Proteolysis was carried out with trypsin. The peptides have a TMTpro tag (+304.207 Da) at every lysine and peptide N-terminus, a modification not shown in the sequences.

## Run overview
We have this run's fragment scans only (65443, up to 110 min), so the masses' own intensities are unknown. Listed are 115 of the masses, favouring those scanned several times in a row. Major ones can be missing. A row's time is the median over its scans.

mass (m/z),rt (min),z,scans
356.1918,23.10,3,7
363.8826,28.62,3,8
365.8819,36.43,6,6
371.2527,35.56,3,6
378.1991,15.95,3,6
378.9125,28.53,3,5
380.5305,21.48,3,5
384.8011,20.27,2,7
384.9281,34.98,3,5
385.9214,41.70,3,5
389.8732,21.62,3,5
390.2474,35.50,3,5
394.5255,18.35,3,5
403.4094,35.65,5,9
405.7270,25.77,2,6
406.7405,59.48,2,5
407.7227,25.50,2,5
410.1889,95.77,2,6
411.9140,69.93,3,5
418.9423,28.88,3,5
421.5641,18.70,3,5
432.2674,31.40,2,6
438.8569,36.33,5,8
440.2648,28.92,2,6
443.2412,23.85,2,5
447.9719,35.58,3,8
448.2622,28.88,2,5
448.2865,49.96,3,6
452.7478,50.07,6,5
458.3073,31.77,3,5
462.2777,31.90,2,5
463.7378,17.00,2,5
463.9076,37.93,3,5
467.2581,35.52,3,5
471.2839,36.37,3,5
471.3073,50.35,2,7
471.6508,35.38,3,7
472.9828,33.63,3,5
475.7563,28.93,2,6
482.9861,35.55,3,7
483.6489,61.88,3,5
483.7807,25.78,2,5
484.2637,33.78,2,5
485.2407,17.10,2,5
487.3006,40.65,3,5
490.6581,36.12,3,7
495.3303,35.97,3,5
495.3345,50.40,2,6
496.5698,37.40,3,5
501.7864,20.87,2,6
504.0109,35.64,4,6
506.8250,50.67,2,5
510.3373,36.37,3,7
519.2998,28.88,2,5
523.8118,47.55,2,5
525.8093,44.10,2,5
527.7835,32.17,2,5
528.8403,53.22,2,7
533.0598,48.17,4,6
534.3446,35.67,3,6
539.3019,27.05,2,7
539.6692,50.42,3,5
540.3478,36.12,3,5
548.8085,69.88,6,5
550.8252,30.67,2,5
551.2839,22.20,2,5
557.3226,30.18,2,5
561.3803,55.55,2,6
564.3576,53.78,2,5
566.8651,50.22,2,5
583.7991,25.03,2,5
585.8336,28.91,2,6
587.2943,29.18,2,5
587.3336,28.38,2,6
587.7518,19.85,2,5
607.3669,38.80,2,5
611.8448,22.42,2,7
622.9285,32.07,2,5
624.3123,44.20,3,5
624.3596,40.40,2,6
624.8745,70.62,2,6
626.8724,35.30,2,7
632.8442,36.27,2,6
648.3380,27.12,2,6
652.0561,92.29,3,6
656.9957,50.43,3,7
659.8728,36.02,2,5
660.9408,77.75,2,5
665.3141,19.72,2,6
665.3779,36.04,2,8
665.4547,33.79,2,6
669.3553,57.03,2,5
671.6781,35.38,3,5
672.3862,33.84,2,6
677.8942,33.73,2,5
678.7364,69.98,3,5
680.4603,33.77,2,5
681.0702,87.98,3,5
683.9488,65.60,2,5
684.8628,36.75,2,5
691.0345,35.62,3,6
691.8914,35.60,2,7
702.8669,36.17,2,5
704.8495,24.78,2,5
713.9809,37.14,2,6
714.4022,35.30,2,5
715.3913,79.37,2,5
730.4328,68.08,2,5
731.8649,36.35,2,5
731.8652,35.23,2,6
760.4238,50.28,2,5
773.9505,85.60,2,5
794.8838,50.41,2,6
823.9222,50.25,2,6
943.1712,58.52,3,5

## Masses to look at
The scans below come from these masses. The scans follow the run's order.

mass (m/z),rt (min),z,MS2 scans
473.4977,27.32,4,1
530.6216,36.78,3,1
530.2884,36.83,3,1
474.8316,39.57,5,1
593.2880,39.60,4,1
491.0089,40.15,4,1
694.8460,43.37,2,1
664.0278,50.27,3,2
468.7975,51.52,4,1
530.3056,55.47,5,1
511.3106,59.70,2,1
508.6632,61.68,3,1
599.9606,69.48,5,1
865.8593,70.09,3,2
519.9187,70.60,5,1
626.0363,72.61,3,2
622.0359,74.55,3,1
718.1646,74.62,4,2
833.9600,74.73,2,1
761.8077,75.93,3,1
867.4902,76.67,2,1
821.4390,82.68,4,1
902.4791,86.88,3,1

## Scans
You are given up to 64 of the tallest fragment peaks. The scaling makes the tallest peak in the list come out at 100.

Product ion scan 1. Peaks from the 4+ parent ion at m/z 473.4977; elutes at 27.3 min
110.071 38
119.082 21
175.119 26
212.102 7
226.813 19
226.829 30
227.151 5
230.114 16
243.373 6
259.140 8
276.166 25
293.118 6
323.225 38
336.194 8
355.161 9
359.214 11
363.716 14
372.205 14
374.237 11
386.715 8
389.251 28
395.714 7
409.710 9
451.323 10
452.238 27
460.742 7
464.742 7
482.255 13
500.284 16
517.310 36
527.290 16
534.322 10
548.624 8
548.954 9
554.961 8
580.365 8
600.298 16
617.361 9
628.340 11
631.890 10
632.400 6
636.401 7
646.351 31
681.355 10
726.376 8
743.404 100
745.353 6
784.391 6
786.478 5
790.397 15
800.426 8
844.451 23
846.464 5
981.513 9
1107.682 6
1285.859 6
Ion assignments:
175.119 y1
276.166 y2
389.251 y3
517.310 y4
646.351 y5
743.404 y6
372.205 y6^2
844.451 y7
981.513 y8
534.322 b2
681.355 b3
259.140 y2-NH3
500.284 y4-NH3
628.340 y5-H2O
726.376 y6-NH3
482.255 y8-H2O^2
617.361 b3-CH4SO
846.464 b6-CH4SO
212.102 internal-SAA-H2O
230.114 internal-SAA
355.161 internal-PEQ
110.071 imm H
Proposed sequence: TQM[Oxidation]SAAHTPEQITR (firm)

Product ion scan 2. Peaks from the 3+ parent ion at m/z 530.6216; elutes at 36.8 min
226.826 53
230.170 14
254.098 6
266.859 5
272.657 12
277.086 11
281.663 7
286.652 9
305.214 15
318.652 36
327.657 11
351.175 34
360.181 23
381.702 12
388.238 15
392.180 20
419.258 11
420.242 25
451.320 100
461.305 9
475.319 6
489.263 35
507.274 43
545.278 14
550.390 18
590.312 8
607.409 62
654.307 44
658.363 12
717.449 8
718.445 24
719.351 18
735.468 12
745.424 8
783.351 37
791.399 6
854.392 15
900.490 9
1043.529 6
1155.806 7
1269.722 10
Ion assignments:
451.320 y1
550.390 y2
607.409 y3
735.468 y4
420.242 b1
507.274 b2
654.307 b3
783.351 b4
854.392 b5
718.445 y4-NH3
489.263 b2-H2O
590.312 b3-CH4SO
719.351 b4-CH4SO
277.086 internal-M[Oxidation]E
305.214 cleaved tag
Proposed sequence: DSM[Oxidation]EAQGVK picked at isotope +1 (firm)

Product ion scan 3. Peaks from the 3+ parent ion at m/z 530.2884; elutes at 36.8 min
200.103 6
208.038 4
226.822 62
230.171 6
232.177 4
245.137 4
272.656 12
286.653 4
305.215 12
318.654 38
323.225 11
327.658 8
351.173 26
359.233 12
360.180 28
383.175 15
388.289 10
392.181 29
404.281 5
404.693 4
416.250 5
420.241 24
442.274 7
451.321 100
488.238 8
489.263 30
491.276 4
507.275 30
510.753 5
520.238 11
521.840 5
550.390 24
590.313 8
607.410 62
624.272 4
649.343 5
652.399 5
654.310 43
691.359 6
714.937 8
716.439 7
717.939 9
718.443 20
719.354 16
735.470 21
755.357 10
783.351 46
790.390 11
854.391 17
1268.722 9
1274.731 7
Ion assignments:
451.321 y1
550.390 y2
607.410 y3
735.470 y4
420.241 b1
507.275 b2
654.310 b3
783.351 b4
854.391 b5
718.443 y4-NH3
489.263 b2-H2O
590.313 b3-CH4SO
719.354 b4-CH4SO
790.390 b5-CH4SO
755.357 a4
200.103 internal-AQ
305.215 cleaved tag
Proposed sequence: DSM[Oxidation]EAQGVK (firm)

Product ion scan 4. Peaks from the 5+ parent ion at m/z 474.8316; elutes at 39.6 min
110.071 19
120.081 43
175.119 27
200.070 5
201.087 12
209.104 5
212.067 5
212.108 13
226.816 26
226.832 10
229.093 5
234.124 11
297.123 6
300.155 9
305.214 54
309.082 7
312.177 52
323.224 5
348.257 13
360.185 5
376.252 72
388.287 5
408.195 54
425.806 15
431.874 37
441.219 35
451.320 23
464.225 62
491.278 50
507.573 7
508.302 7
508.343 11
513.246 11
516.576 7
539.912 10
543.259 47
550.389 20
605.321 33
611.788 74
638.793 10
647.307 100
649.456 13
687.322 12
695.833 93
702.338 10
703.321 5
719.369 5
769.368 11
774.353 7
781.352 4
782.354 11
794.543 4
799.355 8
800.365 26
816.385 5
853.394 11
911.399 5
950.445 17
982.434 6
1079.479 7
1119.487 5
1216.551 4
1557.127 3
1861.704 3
Ion assignments:
175.119 y1
312.177 y2
441.219 y3
703.321 y5
800.365 y6
543.259 y8^2
611.788 y9^2
408.195 y9^3
647.307 y10^2
431.874 y10^3
695.833 y11^2
464.225 y11^3
769.368 y12^2
513.246 y12^3
376.252 b1
491.278 b2
605.321 b3
719.369 b4
212.108 y3-H2O^2
782.354 y6-H2O
638.793 y10-NH3^2
687.322 y11-NH3^2
702.338 b4-NH3
816.385 b5-NH3
348.257 a1
209.104 internal-AH
229.093 internal-NN
110.071 imm H
120.081 imm F
305.214 cleaved tag
Proposed sequence: ADNNNFPAHERPFDEHR (firm)

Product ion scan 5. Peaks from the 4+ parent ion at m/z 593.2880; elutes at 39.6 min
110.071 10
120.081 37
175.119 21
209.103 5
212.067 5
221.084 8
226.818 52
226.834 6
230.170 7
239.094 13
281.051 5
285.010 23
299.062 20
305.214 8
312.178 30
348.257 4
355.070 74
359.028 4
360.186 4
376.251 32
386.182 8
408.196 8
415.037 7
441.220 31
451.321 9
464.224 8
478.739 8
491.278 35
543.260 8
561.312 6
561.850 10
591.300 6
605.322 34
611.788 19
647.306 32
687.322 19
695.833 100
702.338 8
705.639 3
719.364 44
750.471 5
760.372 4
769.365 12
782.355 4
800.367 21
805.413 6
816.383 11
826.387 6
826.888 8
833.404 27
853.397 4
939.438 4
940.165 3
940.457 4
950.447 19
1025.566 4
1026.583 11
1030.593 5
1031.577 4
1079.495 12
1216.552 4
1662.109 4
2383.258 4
The same neutral mass as scan 4, at another charge and at about the same time. Recurring here: scan 4's y6, y8^2, y9^2, y9^3, y10^2, y11^2, y11^3 and y12^2.
Ion assignments:
175.119 y1
312.178 y2
441.220 y3
800.367 y6
478.739 y7^2
543.260 y8^2
611.788 y9^2
408.196 y9^3
647.306 y10^2
695.833 y11^2
464.224 y11^3
769.365 y12^2
826.387 y13^2
376.251 b1
491.278 b2
605.322 b3
719.364 b4
833.404 b5
782.355 y6-H2O
939.438 y7-NH3
687.322 y11-NH3^2
702.338 b4-NH3
816.383 b5-NH3
348.257 a1
805.413 a5
209.103 internal-AH
591.300 internal-PAHER
110.071 imm H
120.081 imm F
305.214 cleaved tag
826.888 y13^2 M+1
Proposed sequence: ADNNNFPAHERPFDEHR (firm)

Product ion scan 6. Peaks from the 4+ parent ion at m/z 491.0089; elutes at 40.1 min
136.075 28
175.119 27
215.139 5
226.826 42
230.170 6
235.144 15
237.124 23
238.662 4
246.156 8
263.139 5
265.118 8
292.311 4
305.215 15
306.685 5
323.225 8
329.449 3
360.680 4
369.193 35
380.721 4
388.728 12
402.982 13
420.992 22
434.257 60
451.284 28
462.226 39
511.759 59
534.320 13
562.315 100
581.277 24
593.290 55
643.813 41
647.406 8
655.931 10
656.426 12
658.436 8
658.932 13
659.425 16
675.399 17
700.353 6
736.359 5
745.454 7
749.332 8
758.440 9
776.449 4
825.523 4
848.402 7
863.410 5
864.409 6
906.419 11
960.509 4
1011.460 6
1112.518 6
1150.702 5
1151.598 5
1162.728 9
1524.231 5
Ion assignments:
175.119 y1
581.277 y5
369.193 y6^2
462.226 y8^2
511.759 y9^2
593.290 y10^2
643.813 y11^2
700.353 y12^2
434.257 b1
562.315 b2
675.399 b3
776.449 b4
360.680 y6-NH3^2
906.419 y8-NH3
758.440 b4-H2O
534.320 a2
647.406 a3
215.139 internal-IT
235.144 internal-YV-CO
237.124 internal-TY-CO
263.139 internal-YV
265.118 internal-TY
136.075 imm Y
305.215 cleaved tag
Proposed sequence: EQITYVADRPGHDR (firm)

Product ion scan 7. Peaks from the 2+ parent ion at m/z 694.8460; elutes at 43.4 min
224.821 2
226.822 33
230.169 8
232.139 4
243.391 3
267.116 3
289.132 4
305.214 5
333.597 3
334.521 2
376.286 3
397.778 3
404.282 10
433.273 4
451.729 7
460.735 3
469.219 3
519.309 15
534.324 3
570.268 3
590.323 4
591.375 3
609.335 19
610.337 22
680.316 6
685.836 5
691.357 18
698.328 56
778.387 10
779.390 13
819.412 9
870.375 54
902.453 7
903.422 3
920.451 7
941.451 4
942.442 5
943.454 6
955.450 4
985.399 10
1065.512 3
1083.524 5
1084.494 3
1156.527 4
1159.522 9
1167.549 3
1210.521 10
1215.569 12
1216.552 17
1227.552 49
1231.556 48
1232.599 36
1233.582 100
Ion assignments:
469.219 y3
570.268 y4
698.328 y5
870.375 y7
985.399 y8
404.282 b1
519.309 b2
691.357 b4
819.412 b5
920.451 b6
1083.524 b7
289.132 y2-NH3
680.316 y5-H2O
902.453 b6-H2O
1065.512 b7-H2O
376.286 a1
685.836 p-H2O^2
305.214 cleaved tag
Proposed sequence: VDGDQTYMR (firm)

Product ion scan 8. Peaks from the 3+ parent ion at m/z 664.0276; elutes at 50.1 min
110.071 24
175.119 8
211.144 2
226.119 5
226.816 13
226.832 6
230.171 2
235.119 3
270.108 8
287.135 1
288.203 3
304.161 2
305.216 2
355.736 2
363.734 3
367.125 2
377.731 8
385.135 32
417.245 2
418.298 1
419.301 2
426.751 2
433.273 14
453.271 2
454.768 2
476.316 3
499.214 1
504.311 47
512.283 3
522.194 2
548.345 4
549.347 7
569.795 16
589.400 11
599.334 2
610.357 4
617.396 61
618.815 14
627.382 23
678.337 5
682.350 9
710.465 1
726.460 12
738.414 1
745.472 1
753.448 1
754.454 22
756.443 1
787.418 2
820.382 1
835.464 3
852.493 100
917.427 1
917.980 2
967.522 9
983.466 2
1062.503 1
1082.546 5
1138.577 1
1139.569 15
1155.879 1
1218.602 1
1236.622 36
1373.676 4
Ion assignments:
175.119 y1
304.161 y2
417.245 y3
627.382 y5
852.493 y7
426.751 y7^2
967.522 y8
1082.546 y9
1139.569 y10
1236.622 y11
618.815 y11^2
1373.676 y12
433.273 b1
504.311 b2
617.396 b3
754.454 b4
377.731 b4^2
454.768 b6^2
512.283 b7^2
1138.577 b8
569.795 b8^2
682.350 b10^2
787.418 b12^2
287.135 y2-NH3
610.357 y5-NH3
738.414 y6-NH3
835.464 y7-NH3
678.337 y12-H2O^2
1218.602 b9-NH3
476.316 a2
589.400 a3
726.460 a4
211.144 internal-PL
226.119 internal-PQ
235.119 internal-HP
270.108 internal-PGD
385.135 internal-PGDD
453.271 internal-PLIE
110.071 imm H
305.216 cleaved tag
Proposed sequence: QAIHPGDDPQPLIER (firm)

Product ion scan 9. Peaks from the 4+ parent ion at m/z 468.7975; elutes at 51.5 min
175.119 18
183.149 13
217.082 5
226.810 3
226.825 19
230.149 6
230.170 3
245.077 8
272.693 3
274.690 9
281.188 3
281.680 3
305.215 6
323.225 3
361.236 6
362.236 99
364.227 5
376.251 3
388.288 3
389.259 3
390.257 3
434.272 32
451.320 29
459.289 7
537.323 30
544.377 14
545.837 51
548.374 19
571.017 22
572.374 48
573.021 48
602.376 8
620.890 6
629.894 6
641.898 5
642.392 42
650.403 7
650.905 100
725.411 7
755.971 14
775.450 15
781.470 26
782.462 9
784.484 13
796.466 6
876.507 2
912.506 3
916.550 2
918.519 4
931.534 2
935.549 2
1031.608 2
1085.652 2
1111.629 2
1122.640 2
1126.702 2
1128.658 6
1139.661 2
Ion assignments:
175.119 y1
545.837 y6^2
364.227 y6^3
602.376 y7^2
650.905 y8^2
434.272 y8^3
755.971 y10^2
362.236 b1
459.289 b2
572.374 b3
537.323 y6-NH3^2
641.898 y8-H2O^2
642.392 y8-NH3^2
544.377 a3
916.550 internal-PTRKE
305.215 cleaved tag
Proposed sequence: GPIPLPTRKER (firm)

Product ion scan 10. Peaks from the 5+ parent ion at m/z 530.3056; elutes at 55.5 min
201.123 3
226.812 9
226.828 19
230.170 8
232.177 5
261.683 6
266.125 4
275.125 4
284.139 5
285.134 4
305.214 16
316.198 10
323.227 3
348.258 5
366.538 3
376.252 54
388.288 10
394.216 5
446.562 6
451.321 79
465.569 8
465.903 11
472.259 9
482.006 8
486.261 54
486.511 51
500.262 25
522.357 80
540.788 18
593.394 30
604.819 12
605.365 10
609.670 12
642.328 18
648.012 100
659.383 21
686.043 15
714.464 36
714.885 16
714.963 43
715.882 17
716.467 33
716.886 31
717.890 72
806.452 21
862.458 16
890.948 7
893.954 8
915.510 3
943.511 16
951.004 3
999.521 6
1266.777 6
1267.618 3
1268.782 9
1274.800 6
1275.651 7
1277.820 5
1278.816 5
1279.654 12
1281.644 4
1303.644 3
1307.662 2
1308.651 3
Ion assignments:
451.321 y1
522.357 y2
261.683 y2^2
593.394 y3
376.252 b1
659.383 b3
806.452 b4
943.511 b5
472.259 b5^2
540.788 b6^2
604.819 b7^2
446.562 b8^3
465.569 b9^3
609.670 b10^3
648.012 b11^3
348.258 a1
915.510 a5
266.125 internal-HQ
275.125 internal-HH
284.139 internal-PW
285.134 internal-FH
305.214 cleaved tag
465.903 b9^3 M+1
Proposed sequence: APWFHHQEGKDIAAK (firm)

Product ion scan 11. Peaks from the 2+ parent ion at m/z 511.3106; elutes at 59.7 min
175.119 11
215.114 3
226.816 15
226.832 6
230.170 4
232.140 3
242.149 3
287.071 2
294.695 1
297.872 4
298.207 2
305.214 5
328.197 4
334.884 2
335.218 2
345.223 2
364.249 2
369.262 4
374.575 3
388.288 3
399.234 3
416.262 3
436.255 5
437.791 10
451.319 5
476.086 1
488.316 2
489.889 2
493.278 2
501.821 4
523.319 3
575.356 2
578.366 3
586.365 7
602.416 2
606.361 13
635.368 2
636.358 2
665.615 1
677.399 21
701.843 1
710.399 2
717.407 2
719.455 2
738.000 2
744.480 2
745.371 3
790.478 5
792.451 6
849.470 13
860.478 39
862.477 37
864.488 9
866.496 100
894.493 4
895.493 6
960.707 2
Ion assignments:
175.119 y1
232.140 y2
345.223 y3
416.262 y4
586.365 y6
436.255 b1
493.278 b2
606.361 b3
677.399 b4
790.478 b5
215.114 y2-NH3
328.197 y3-NH3
399.234 y4-NH3
578.366 a3
242.149 internal-GLA
305.214 cleaved tag
Proposed sequence: MGLALGR (firm)

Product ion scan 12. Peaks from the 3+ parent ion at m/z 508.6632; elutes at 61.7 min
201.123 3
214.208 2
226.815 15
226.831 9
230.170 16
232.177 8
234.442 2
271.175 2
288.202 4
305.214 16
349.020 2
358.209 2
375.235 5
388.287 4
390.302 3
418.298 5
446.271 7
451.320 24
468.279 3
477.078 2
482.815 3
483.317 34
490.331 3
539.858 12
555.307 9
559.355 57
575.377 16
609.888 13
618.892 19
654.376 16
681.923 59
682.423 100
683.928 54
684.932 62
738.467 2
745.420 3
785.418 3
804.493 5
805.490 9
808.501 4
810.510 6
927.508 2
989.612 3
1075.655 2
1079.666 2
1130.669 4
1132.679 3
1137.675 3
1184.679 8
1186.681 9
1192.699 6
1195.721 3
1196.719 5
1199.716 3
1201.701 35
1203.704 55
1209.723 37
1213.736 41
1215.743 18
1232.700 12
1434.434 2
Ion assignments:
288.202 y2
375.235 y3
446.271 y4
559.355 y5
418.298 b1
483.317 b3^2
539.858 b4^2
575.377 b5^2
618.892 b6^2
271.175 y2-NH3
358.209 y3-NH3
609.888 b6-H2O^2
390.302 a1
305.214 cleaved tag
Proposed sequence: LKDIASIR (firm)

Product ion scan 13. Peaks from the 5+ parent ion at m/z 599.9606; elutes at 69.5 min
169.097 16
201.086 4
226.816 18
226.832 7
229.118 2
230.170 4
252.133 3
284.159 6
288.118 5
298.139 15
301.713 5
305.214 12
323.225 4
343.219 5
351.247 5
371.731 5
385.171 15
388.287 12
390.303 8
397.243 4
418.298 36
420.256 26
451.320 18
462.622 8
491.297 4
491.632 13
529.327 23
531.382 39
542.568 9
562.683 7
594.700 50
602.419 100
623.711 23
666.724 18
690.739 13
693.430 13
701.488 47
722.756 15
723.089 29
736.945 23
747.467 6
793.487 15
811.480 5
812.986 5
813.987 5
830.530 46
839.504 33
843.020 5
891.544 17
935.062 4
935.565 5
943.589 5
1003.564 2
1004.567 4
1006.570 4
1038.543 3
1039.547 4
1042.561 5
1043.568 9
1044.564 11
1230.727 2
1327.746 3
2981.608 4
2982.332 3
Ion assignments:
451.320 y1
343.219 y3^2
371.731 y4^2
839.504 y5
420.256 y5^2
693.430 y8^2
462.622 y8^3
736.945 y9^2
491.632 y9^3
793.487 y10^2
529.327 y10^3
843.020 y11^2
891.544 y12^2
594.700 y12^3
935.062 y13^2
623.711 y13^3
666.724 y14^3
722.756 y16^3
418.298 b1
531.382 b2
602.419 b3
701.488 b4
830.530 b5
390.303 a1
169.097 internal-PA
201.086 internal-AE
229.118 internal-VE
252.133 internal-PGP
284.159 internal-SPV
288.118 internal-AES
298.139 internal-EPA
385.171 internal-PAES
397.243 internal-SPVL
305.214 cleaved tag
723.089 y16^3 M+1
935.565 y13^2 M+1
Proposed sequence: IIAVEPAESPVLSGGKPGPHK (firm)

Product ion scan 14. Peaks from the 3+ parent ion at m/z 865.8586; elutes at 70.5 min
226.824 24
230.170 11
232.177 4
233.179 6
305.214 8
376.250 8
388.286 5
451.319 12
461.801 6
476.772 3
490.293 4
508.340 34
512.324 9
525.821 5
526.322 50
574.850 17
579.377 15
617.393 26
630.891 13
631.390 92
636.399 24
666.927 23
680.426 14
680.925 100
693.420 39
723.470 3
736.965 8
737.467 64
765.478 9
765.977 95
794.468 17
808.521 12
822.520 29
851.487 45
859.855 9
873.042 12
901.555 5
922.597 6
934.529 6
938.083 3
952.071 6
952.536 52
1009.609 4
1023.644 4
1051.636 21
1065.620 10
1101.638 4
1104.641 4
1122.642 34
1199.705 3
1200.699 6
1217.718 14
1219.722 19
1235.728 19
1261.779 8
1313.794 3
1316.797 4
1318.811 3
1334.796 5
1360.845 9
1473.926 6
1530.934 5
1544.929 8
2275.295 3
Ion assignments:
451.319 y1
508.340 y2
579.377 y3
636.399 y4
693.420 y5
794.468 y6
851.487 y7
952.536 y8
476.772 y8^2
1065.620 y9
1122.642 y10
1235.728 y11
1334.796 y12
1544.929 y14
376.250 b1
490.293 b2
922.597 b3
461.801 b3^2
1051.636 b4
526.322 b4^2
574.850 b5^2
1261.779 b6
631.390 b6^2
1360.845 b7
680.925 b7^2
1473.926 b8
737.467 b8^2
1530.934 b9
765.977 b9^2
822.520 b10^2
873.042 b11^2
901.555 b12^2
952.071 b13^2
934.529 y8-H2O
1104.641 y10-H2O
1217.718 y11-H2O
1023.644 a4
859.855 p-H2O^3
305.214 cleaved tag
Proposed sequence: ANKEPLVLGITGTGGAGK (firm)

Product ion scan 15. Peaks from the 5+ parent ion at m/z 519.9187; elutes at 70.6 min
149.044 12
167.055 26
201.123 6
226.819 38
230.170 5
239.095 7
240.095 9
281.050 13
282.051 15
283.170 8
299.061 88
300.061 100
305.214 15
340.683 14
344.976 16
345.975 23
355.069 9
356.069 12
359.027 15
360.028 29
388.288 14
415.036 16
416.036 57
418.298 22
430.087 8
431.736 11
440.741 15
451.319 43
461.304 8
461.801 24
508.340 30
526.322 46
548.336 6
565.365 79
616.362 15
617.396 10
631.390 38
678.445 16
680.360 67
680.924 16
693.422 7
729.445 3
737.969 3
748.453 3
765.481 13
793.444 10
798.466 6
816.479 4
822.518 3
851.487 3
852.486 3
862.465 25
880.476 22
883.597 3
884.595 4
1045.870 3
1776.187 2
The same neutral mass as scan 14, in a different charge state and at about the same time. The peaks in common include scan 14's b4^2, b6^2, b7^2, b10^2, y1, y2, y5 and y7.
Ion assignments:
451.319 y1
508.340 y2
693.422 y5
851.487 y7
461.801 b3^2
526.322 b4^2
631.390 b6^2
680.924 b7^2
822.518 b10^2
305.214 cleaved tag
852.486 y7 M+1
Proposed sequence: ANKEPLVLGITGTGGAGK (fair); alternatively ANKEPLVLGITGTGAGGK (speculative)
These differ by one swap of neighbours.
Another precursor seems to contribute: LM[Oxidation]DLSINK/3 at m/z 519.98, with y2 565.365, y3 678.445, b3 680.360, y4 765.481, b4 793.444, b5 880.476

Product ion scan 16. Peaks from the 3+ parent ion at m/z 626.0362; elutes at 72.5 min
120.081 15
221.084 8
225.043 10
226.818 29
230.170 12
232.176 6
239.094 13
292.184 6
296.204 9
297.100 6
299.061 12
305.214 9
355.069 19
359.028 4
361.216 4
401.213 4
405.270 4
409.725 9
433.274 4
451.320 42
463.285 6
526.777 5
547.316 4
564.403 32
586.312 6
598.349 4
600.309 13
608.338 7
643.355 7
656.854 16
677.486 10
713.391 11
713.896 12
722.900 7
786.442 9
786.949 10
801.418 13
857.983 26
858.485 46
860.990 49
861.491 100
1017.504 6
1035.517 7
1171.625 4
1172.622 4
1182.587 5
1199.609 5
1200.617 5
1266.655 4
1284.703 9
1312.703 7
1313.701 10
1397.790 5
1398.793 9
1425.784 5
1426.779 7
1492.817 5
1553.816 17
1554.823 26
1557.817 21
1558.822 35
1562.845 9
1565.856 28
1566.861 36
Ion assignments:
451.320 y1
564.403 y2
677.486 y3
433.274 b2
547.316 b3
409.725 b5^2
526.777 b7^2
1199.609 b8
600.309 b8^2
1312.703 b9
656.854 b9^2
1425.784 b10
713.391 b10^2
713.896 y9-NH3^2
801.418 b5-NH3
401.213 b5-NH3^2
1035.517 b7-NH3
1182.587 b8-NH3
1171.625 a8
1284.703 a9
1397.790 a10
120.081 imm F
305.214 cleaved tag
1172.622 a8 M+1
1200.617 b8 M+1
1313.701 b9 M+1
1426.779 b10 M+1
Proposed sequence: GANRDFSFIIK (firm)

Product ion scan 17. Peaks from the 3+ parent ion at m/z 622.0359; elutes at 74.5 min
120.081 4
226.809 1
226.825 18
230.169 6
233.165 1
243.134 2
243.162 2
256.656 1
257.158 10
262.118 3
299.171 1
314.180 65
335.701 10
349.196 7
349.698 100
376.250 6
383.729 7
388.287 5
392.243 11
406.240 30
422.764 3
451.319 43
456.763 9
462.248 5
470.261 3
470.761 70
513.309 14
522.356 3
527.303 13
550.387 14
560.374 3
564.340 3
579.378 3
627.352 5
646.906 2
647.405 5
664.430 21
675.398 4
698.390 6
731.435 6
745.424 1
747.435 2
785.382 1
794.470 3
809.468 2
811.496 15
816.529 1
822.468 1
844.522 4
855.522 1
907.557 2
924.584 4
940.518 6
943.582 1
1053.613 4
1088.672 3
Ion assignments:
451.319 y1
550.387 y2
664.430 y3
811.496 y4
924.584 y5
376.250 b1
513.309 b2
257.158 b2^2
627.352 b3
314.180 b3^2
698.390 b4
349.698 b4^2
406.240 b5^2
940.518 b6
470.761 b6^2
527.303 b7^2
647.405 y3-NH3
794.470 y4-NH3
907.557 y5-NH3
462.248 b6-NH3^2
243.134 internal-LE
262.118 internal-FN
299.171 internal-NAL
120.081 imm F
Proposed sequence: AHNALELFNVK (firm)
Another precursor seems to contribute: ALGANLVLTEGAK/3 at m/z 622.38, with y2 522.356, y3 579.378, b5 731.435, y5 809.468, b6 844.522, b7 943.582

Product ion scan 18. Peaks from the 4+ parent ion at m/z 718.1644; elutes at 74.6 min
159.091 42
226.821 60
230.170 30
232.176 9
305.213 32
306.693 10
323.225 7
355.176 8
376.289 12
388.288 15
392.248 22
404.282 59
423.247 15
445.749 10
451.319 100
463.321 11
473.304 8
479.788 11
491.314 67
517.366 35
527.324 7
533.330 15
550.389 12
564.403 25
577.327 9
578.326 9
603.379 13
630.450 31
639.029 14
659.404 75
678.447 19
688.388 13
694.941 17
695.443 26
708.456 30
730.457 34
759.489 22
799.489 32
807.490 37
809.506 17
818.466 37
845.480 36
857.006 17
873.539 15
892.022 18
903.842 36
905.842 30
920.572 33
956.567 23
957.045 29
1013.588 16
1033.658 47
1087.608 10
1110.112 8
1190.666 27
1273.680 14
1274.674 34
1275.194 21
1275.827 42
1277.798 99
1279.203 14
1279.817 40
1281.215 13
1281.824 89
Ion assignments:
451.319 y1
550.389 y2
708.456 y4
809.506 y5
956.567 y6
694.941 y7^2
730.457 y8^2
892.022 y11^2
392.248 b1
491.314 b2
659.404 b4
845.480 b5
1087.608 b7
1273.680 b9
1110.112 b15^2
473.304 b2-H2O
463.321 a2
355.176 internal-PAW
159.091 imm W
305.213 cleaved tag
695.443 y7^2 M+1
Proposed sequence: SVPAWLEADHAKFTGTVK (firm)
Another precursor seems to contribute: VLIENLK/2 at m/z 718.97, with b2 517.366, y2 564.403, b3 630.450, y3 678.447, b4 759.489, y4 807.490, b5 873.539, y5 920.572, y6 1033.658

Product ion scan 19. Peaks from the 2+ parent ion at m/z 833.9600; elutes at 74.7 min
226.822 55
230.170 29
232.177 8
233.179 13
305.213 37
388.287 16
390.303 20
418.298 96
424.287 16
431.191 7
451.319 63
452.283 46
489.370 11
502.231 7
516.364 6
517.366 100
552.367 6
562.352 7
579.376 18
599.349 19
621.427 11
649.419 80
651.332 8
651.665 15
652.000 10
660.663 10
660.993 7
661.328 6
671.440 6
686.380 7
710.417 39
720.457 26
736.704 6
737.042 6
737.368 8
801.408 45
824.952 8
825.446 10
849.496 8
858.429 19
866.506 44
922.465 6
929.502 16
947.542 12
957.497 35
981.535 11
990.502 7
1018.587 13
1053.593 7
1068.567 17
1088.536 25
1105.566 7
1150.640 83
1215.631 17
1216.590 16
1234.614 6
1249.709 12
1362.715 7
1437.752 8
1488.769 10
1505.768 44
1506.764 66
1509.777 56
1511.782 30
Ion assignments:
451.319 y1
579.376 y2
710.417 y3
866.506 y5
981.535 y6
1068.567 y7
1215.631 y8
452.283 b1
599.349 b2
686.380 b3
801.408 b4
858.429 b5
957.497 b6
1088.536 b7
1216.590 b8
562.352 y2-NH3
424.287 a1
929.502 a6
824.952 p-H2O^2
825.446 p-NH3^2
305.213 cleaved tag
Proposed sequence: FFSDGVMQK (firm)

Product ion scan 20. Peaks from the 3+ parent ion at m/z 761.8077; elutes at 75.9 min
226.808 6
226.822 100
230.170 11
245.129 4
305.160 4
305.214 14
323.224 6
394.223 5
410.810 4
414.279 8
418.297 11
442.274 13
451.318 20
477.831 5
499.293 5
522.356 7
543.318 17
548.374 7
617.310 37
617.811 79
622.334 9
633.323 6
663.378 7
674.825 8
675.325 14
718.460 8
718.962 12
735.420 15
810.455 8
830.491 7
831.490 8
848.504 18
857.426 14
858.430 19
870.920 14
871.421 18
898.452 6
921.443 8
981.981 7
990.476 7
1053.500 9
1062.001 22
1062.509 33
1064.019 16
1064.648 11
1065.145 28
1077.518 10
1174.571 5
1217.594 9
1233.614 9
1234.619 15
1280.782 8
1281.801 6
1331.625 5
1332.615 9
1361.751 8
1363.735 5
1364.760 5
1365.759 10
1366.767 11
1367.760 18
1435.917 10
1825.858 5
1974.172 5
Ion assignments:
451.318 y1
522.356 y2
477.831 y3^2
1435.917 y8
718.460 y8^2
622.334 b3
735.420 b4
848.504 b5
830.491 b5-H2O
305.214 cleaved tag
718.962 y8^2 M+1
Proposed sequence: SETLLPLVGDKAK (good)

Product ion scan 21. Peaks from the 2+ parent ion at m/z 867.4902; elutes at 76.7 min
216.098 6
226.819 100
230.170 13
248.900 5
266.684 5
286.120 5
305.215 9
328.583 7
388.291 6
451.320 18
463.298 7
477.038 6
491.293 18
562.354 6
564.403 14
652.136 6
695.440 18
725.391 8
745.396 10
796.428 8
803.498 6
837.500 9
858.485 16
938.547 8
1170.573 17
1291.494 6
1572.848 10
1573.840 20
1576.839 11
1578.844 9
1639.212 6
Ion assignments:
451.320 y1
564.403 y2
837.500 y5
938.547 y6
491.293 b1
725.391 b3
796.428 b4
1170.573 b8
463.298 a1
858.485 p-H2O^2
305.215 cleaved tag
Proposed sequence: WSFATASDIK (firm)

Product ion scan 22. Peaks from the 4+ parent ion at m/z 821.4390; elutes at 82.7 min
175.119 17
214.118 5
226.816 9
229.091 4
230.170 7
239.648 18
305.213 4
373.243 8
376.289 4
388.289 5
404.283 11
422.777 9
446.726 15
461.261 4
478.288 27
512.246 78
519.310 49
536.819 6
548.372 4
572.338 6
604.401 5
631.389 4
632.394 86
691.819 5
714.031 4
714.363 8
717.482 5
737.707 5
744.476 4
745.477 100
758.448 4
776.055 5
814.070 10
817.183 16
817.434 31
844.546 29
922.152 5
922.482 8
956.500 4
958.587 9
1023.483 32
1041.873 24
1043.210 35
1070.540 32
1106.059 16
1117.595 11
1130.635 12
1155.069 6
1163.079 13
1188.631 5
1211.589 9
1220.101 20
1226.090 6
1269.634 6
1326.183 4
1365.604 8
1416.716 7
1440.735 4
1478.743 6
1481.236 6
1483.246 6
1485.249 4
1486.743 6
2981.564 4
Ion assignments:
175.119 y1
478.288 y3
239.648 y3^2
446.726 y7^2
1023.483 y8
512.246 y8^2
691.819 y11^2
956.500 y13^2
1070.540 y17^2
714.031 y17^3
1106.059 y18^2
737.707 y18^3
1163.079 y19^2
1220.101 y20^2
1269.634 y21^2
1326.183 y22^2
922.152 y23^3
404.283 b1
519.310 b2
632.394 b3
745.477 b4
844.546 b5
958.587 b6
1130.635 b17^2
461.261 y3-NH3
1365.604 y11-NH3
1211.589 y20-NH3^2
376.289 a1
604.401 a3
717.482 a4
817.183 p-NH3^4
214.118 internal-VN
229.091 internal-NN
305.213 cleaved tag
714.363 y17^3 M+1
817.434 p-NH3^4 M+1
922.482 y23^3 M+1
Proposed sequence: VDILVNNAGGGGPKPFDMPMADFRR (firm)

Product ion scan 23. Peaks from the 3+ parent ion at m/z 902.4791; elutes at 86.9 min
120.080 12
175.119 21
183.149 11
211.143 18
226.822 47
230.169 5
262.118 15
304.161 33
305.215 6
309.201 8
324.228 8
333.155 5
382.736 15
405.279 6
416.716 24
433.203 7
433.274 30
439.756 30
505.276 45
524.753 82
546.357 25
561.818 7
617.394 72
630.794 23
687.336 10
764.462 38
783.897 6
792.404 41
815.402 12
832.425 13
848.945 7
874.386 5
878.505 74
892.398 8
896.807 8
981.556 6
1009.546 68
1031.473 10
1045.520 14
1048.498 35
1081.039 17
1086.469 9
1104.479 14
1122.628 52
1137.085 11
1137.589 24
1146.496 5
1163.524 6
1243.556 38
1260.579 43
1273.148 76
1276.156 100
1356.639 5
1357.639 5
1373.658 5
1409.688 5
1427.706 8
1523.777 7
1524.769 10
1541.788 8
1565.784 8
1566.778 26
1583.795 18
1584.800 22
Ion assignments:
175.119 y1
304.161 y2
433.203 y3
832.425 y7
416.716 y7^2
1048.498 y9
524.753 y9^2
1163.524 y10
1260.579 y11
630.794 y11^2
1373.658 y12
687.336 y12^2
1583.795 y14
792.404 y14^2
848.945 y15^2
1137.085 y20^2
433.274 b1
546.357 b2
617.394 b3
764.462 b4
878.505 b5
1009.546 b6
1122.628 b7
815.402 y7-NH3
1031.473 y9-NH3
1146.496 y10-NH3
1243.556 y11-NH3
1356.639 y12-NH3
1565.784 y14-H2O
1566.778 y14-NH3
783.897 y14-NH3^2
405.279 a1
981.556 a6
896.807 p-NH3^3
183.149 internal-LP-CO
211.143 internal-LP
262.118 internal-FN
324.228 internal-LPL
333.155 internal-AFN
120.080 imm F
305.215 cleaved tag
1137.589 y20^2 M+1
1357.639 y12-NH3 M+1
1584.800 y14 M+1
Proposed sequence: QLAFNMLPLLPDSEGSVREER (firm)

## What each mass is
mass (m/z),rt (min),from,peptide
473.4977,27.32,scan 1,TQM[Oxidation]SAAHTPEQITR
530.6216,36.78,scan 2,DSM[Oxidation]EAQGVK picked at isotope +1
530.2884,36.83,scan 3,DSM[Oxidation]EAQGVK
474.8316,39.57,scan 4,ADNNNFPAHERPFDEHR
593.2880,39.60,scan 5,ADNNNFPAHERPFDEHR
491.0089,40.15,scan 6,EQITYVADRPGHDR
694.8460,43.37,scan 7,VDGDQTYMR
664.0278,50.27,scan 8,QAIHPGDDPQPLIER
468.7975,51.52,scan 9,GPIPLPTRKER
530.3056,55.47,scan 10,APWFHHQEGKDIAAK
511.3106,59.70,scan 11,MGLALGR
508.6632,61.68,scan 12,LKDIASIR
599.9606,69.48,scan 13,IIAVEPAESPVLSGGKPGPHK
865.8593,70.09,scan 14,ANKEPLVLGITGTGGAGK
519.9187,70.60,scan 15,ANKEPLVLGITGTGGAGK (uncertain)
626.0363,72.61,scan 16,GANRDFSFIIK
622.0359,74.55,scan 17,AHNALELFNVK
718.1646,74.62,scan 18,SVPAWLEADHAKFTGTVK
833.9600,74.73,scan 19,FFSDGVMQK
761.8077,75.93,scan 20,SETLLPLVGDKAK
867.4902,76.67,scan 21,WSFATASDIK
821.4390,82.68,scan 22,VDILVNNAGGGGPKPFDMPMADFRR
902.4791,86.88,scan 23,QLAFNMLPLLPDSEGSVREER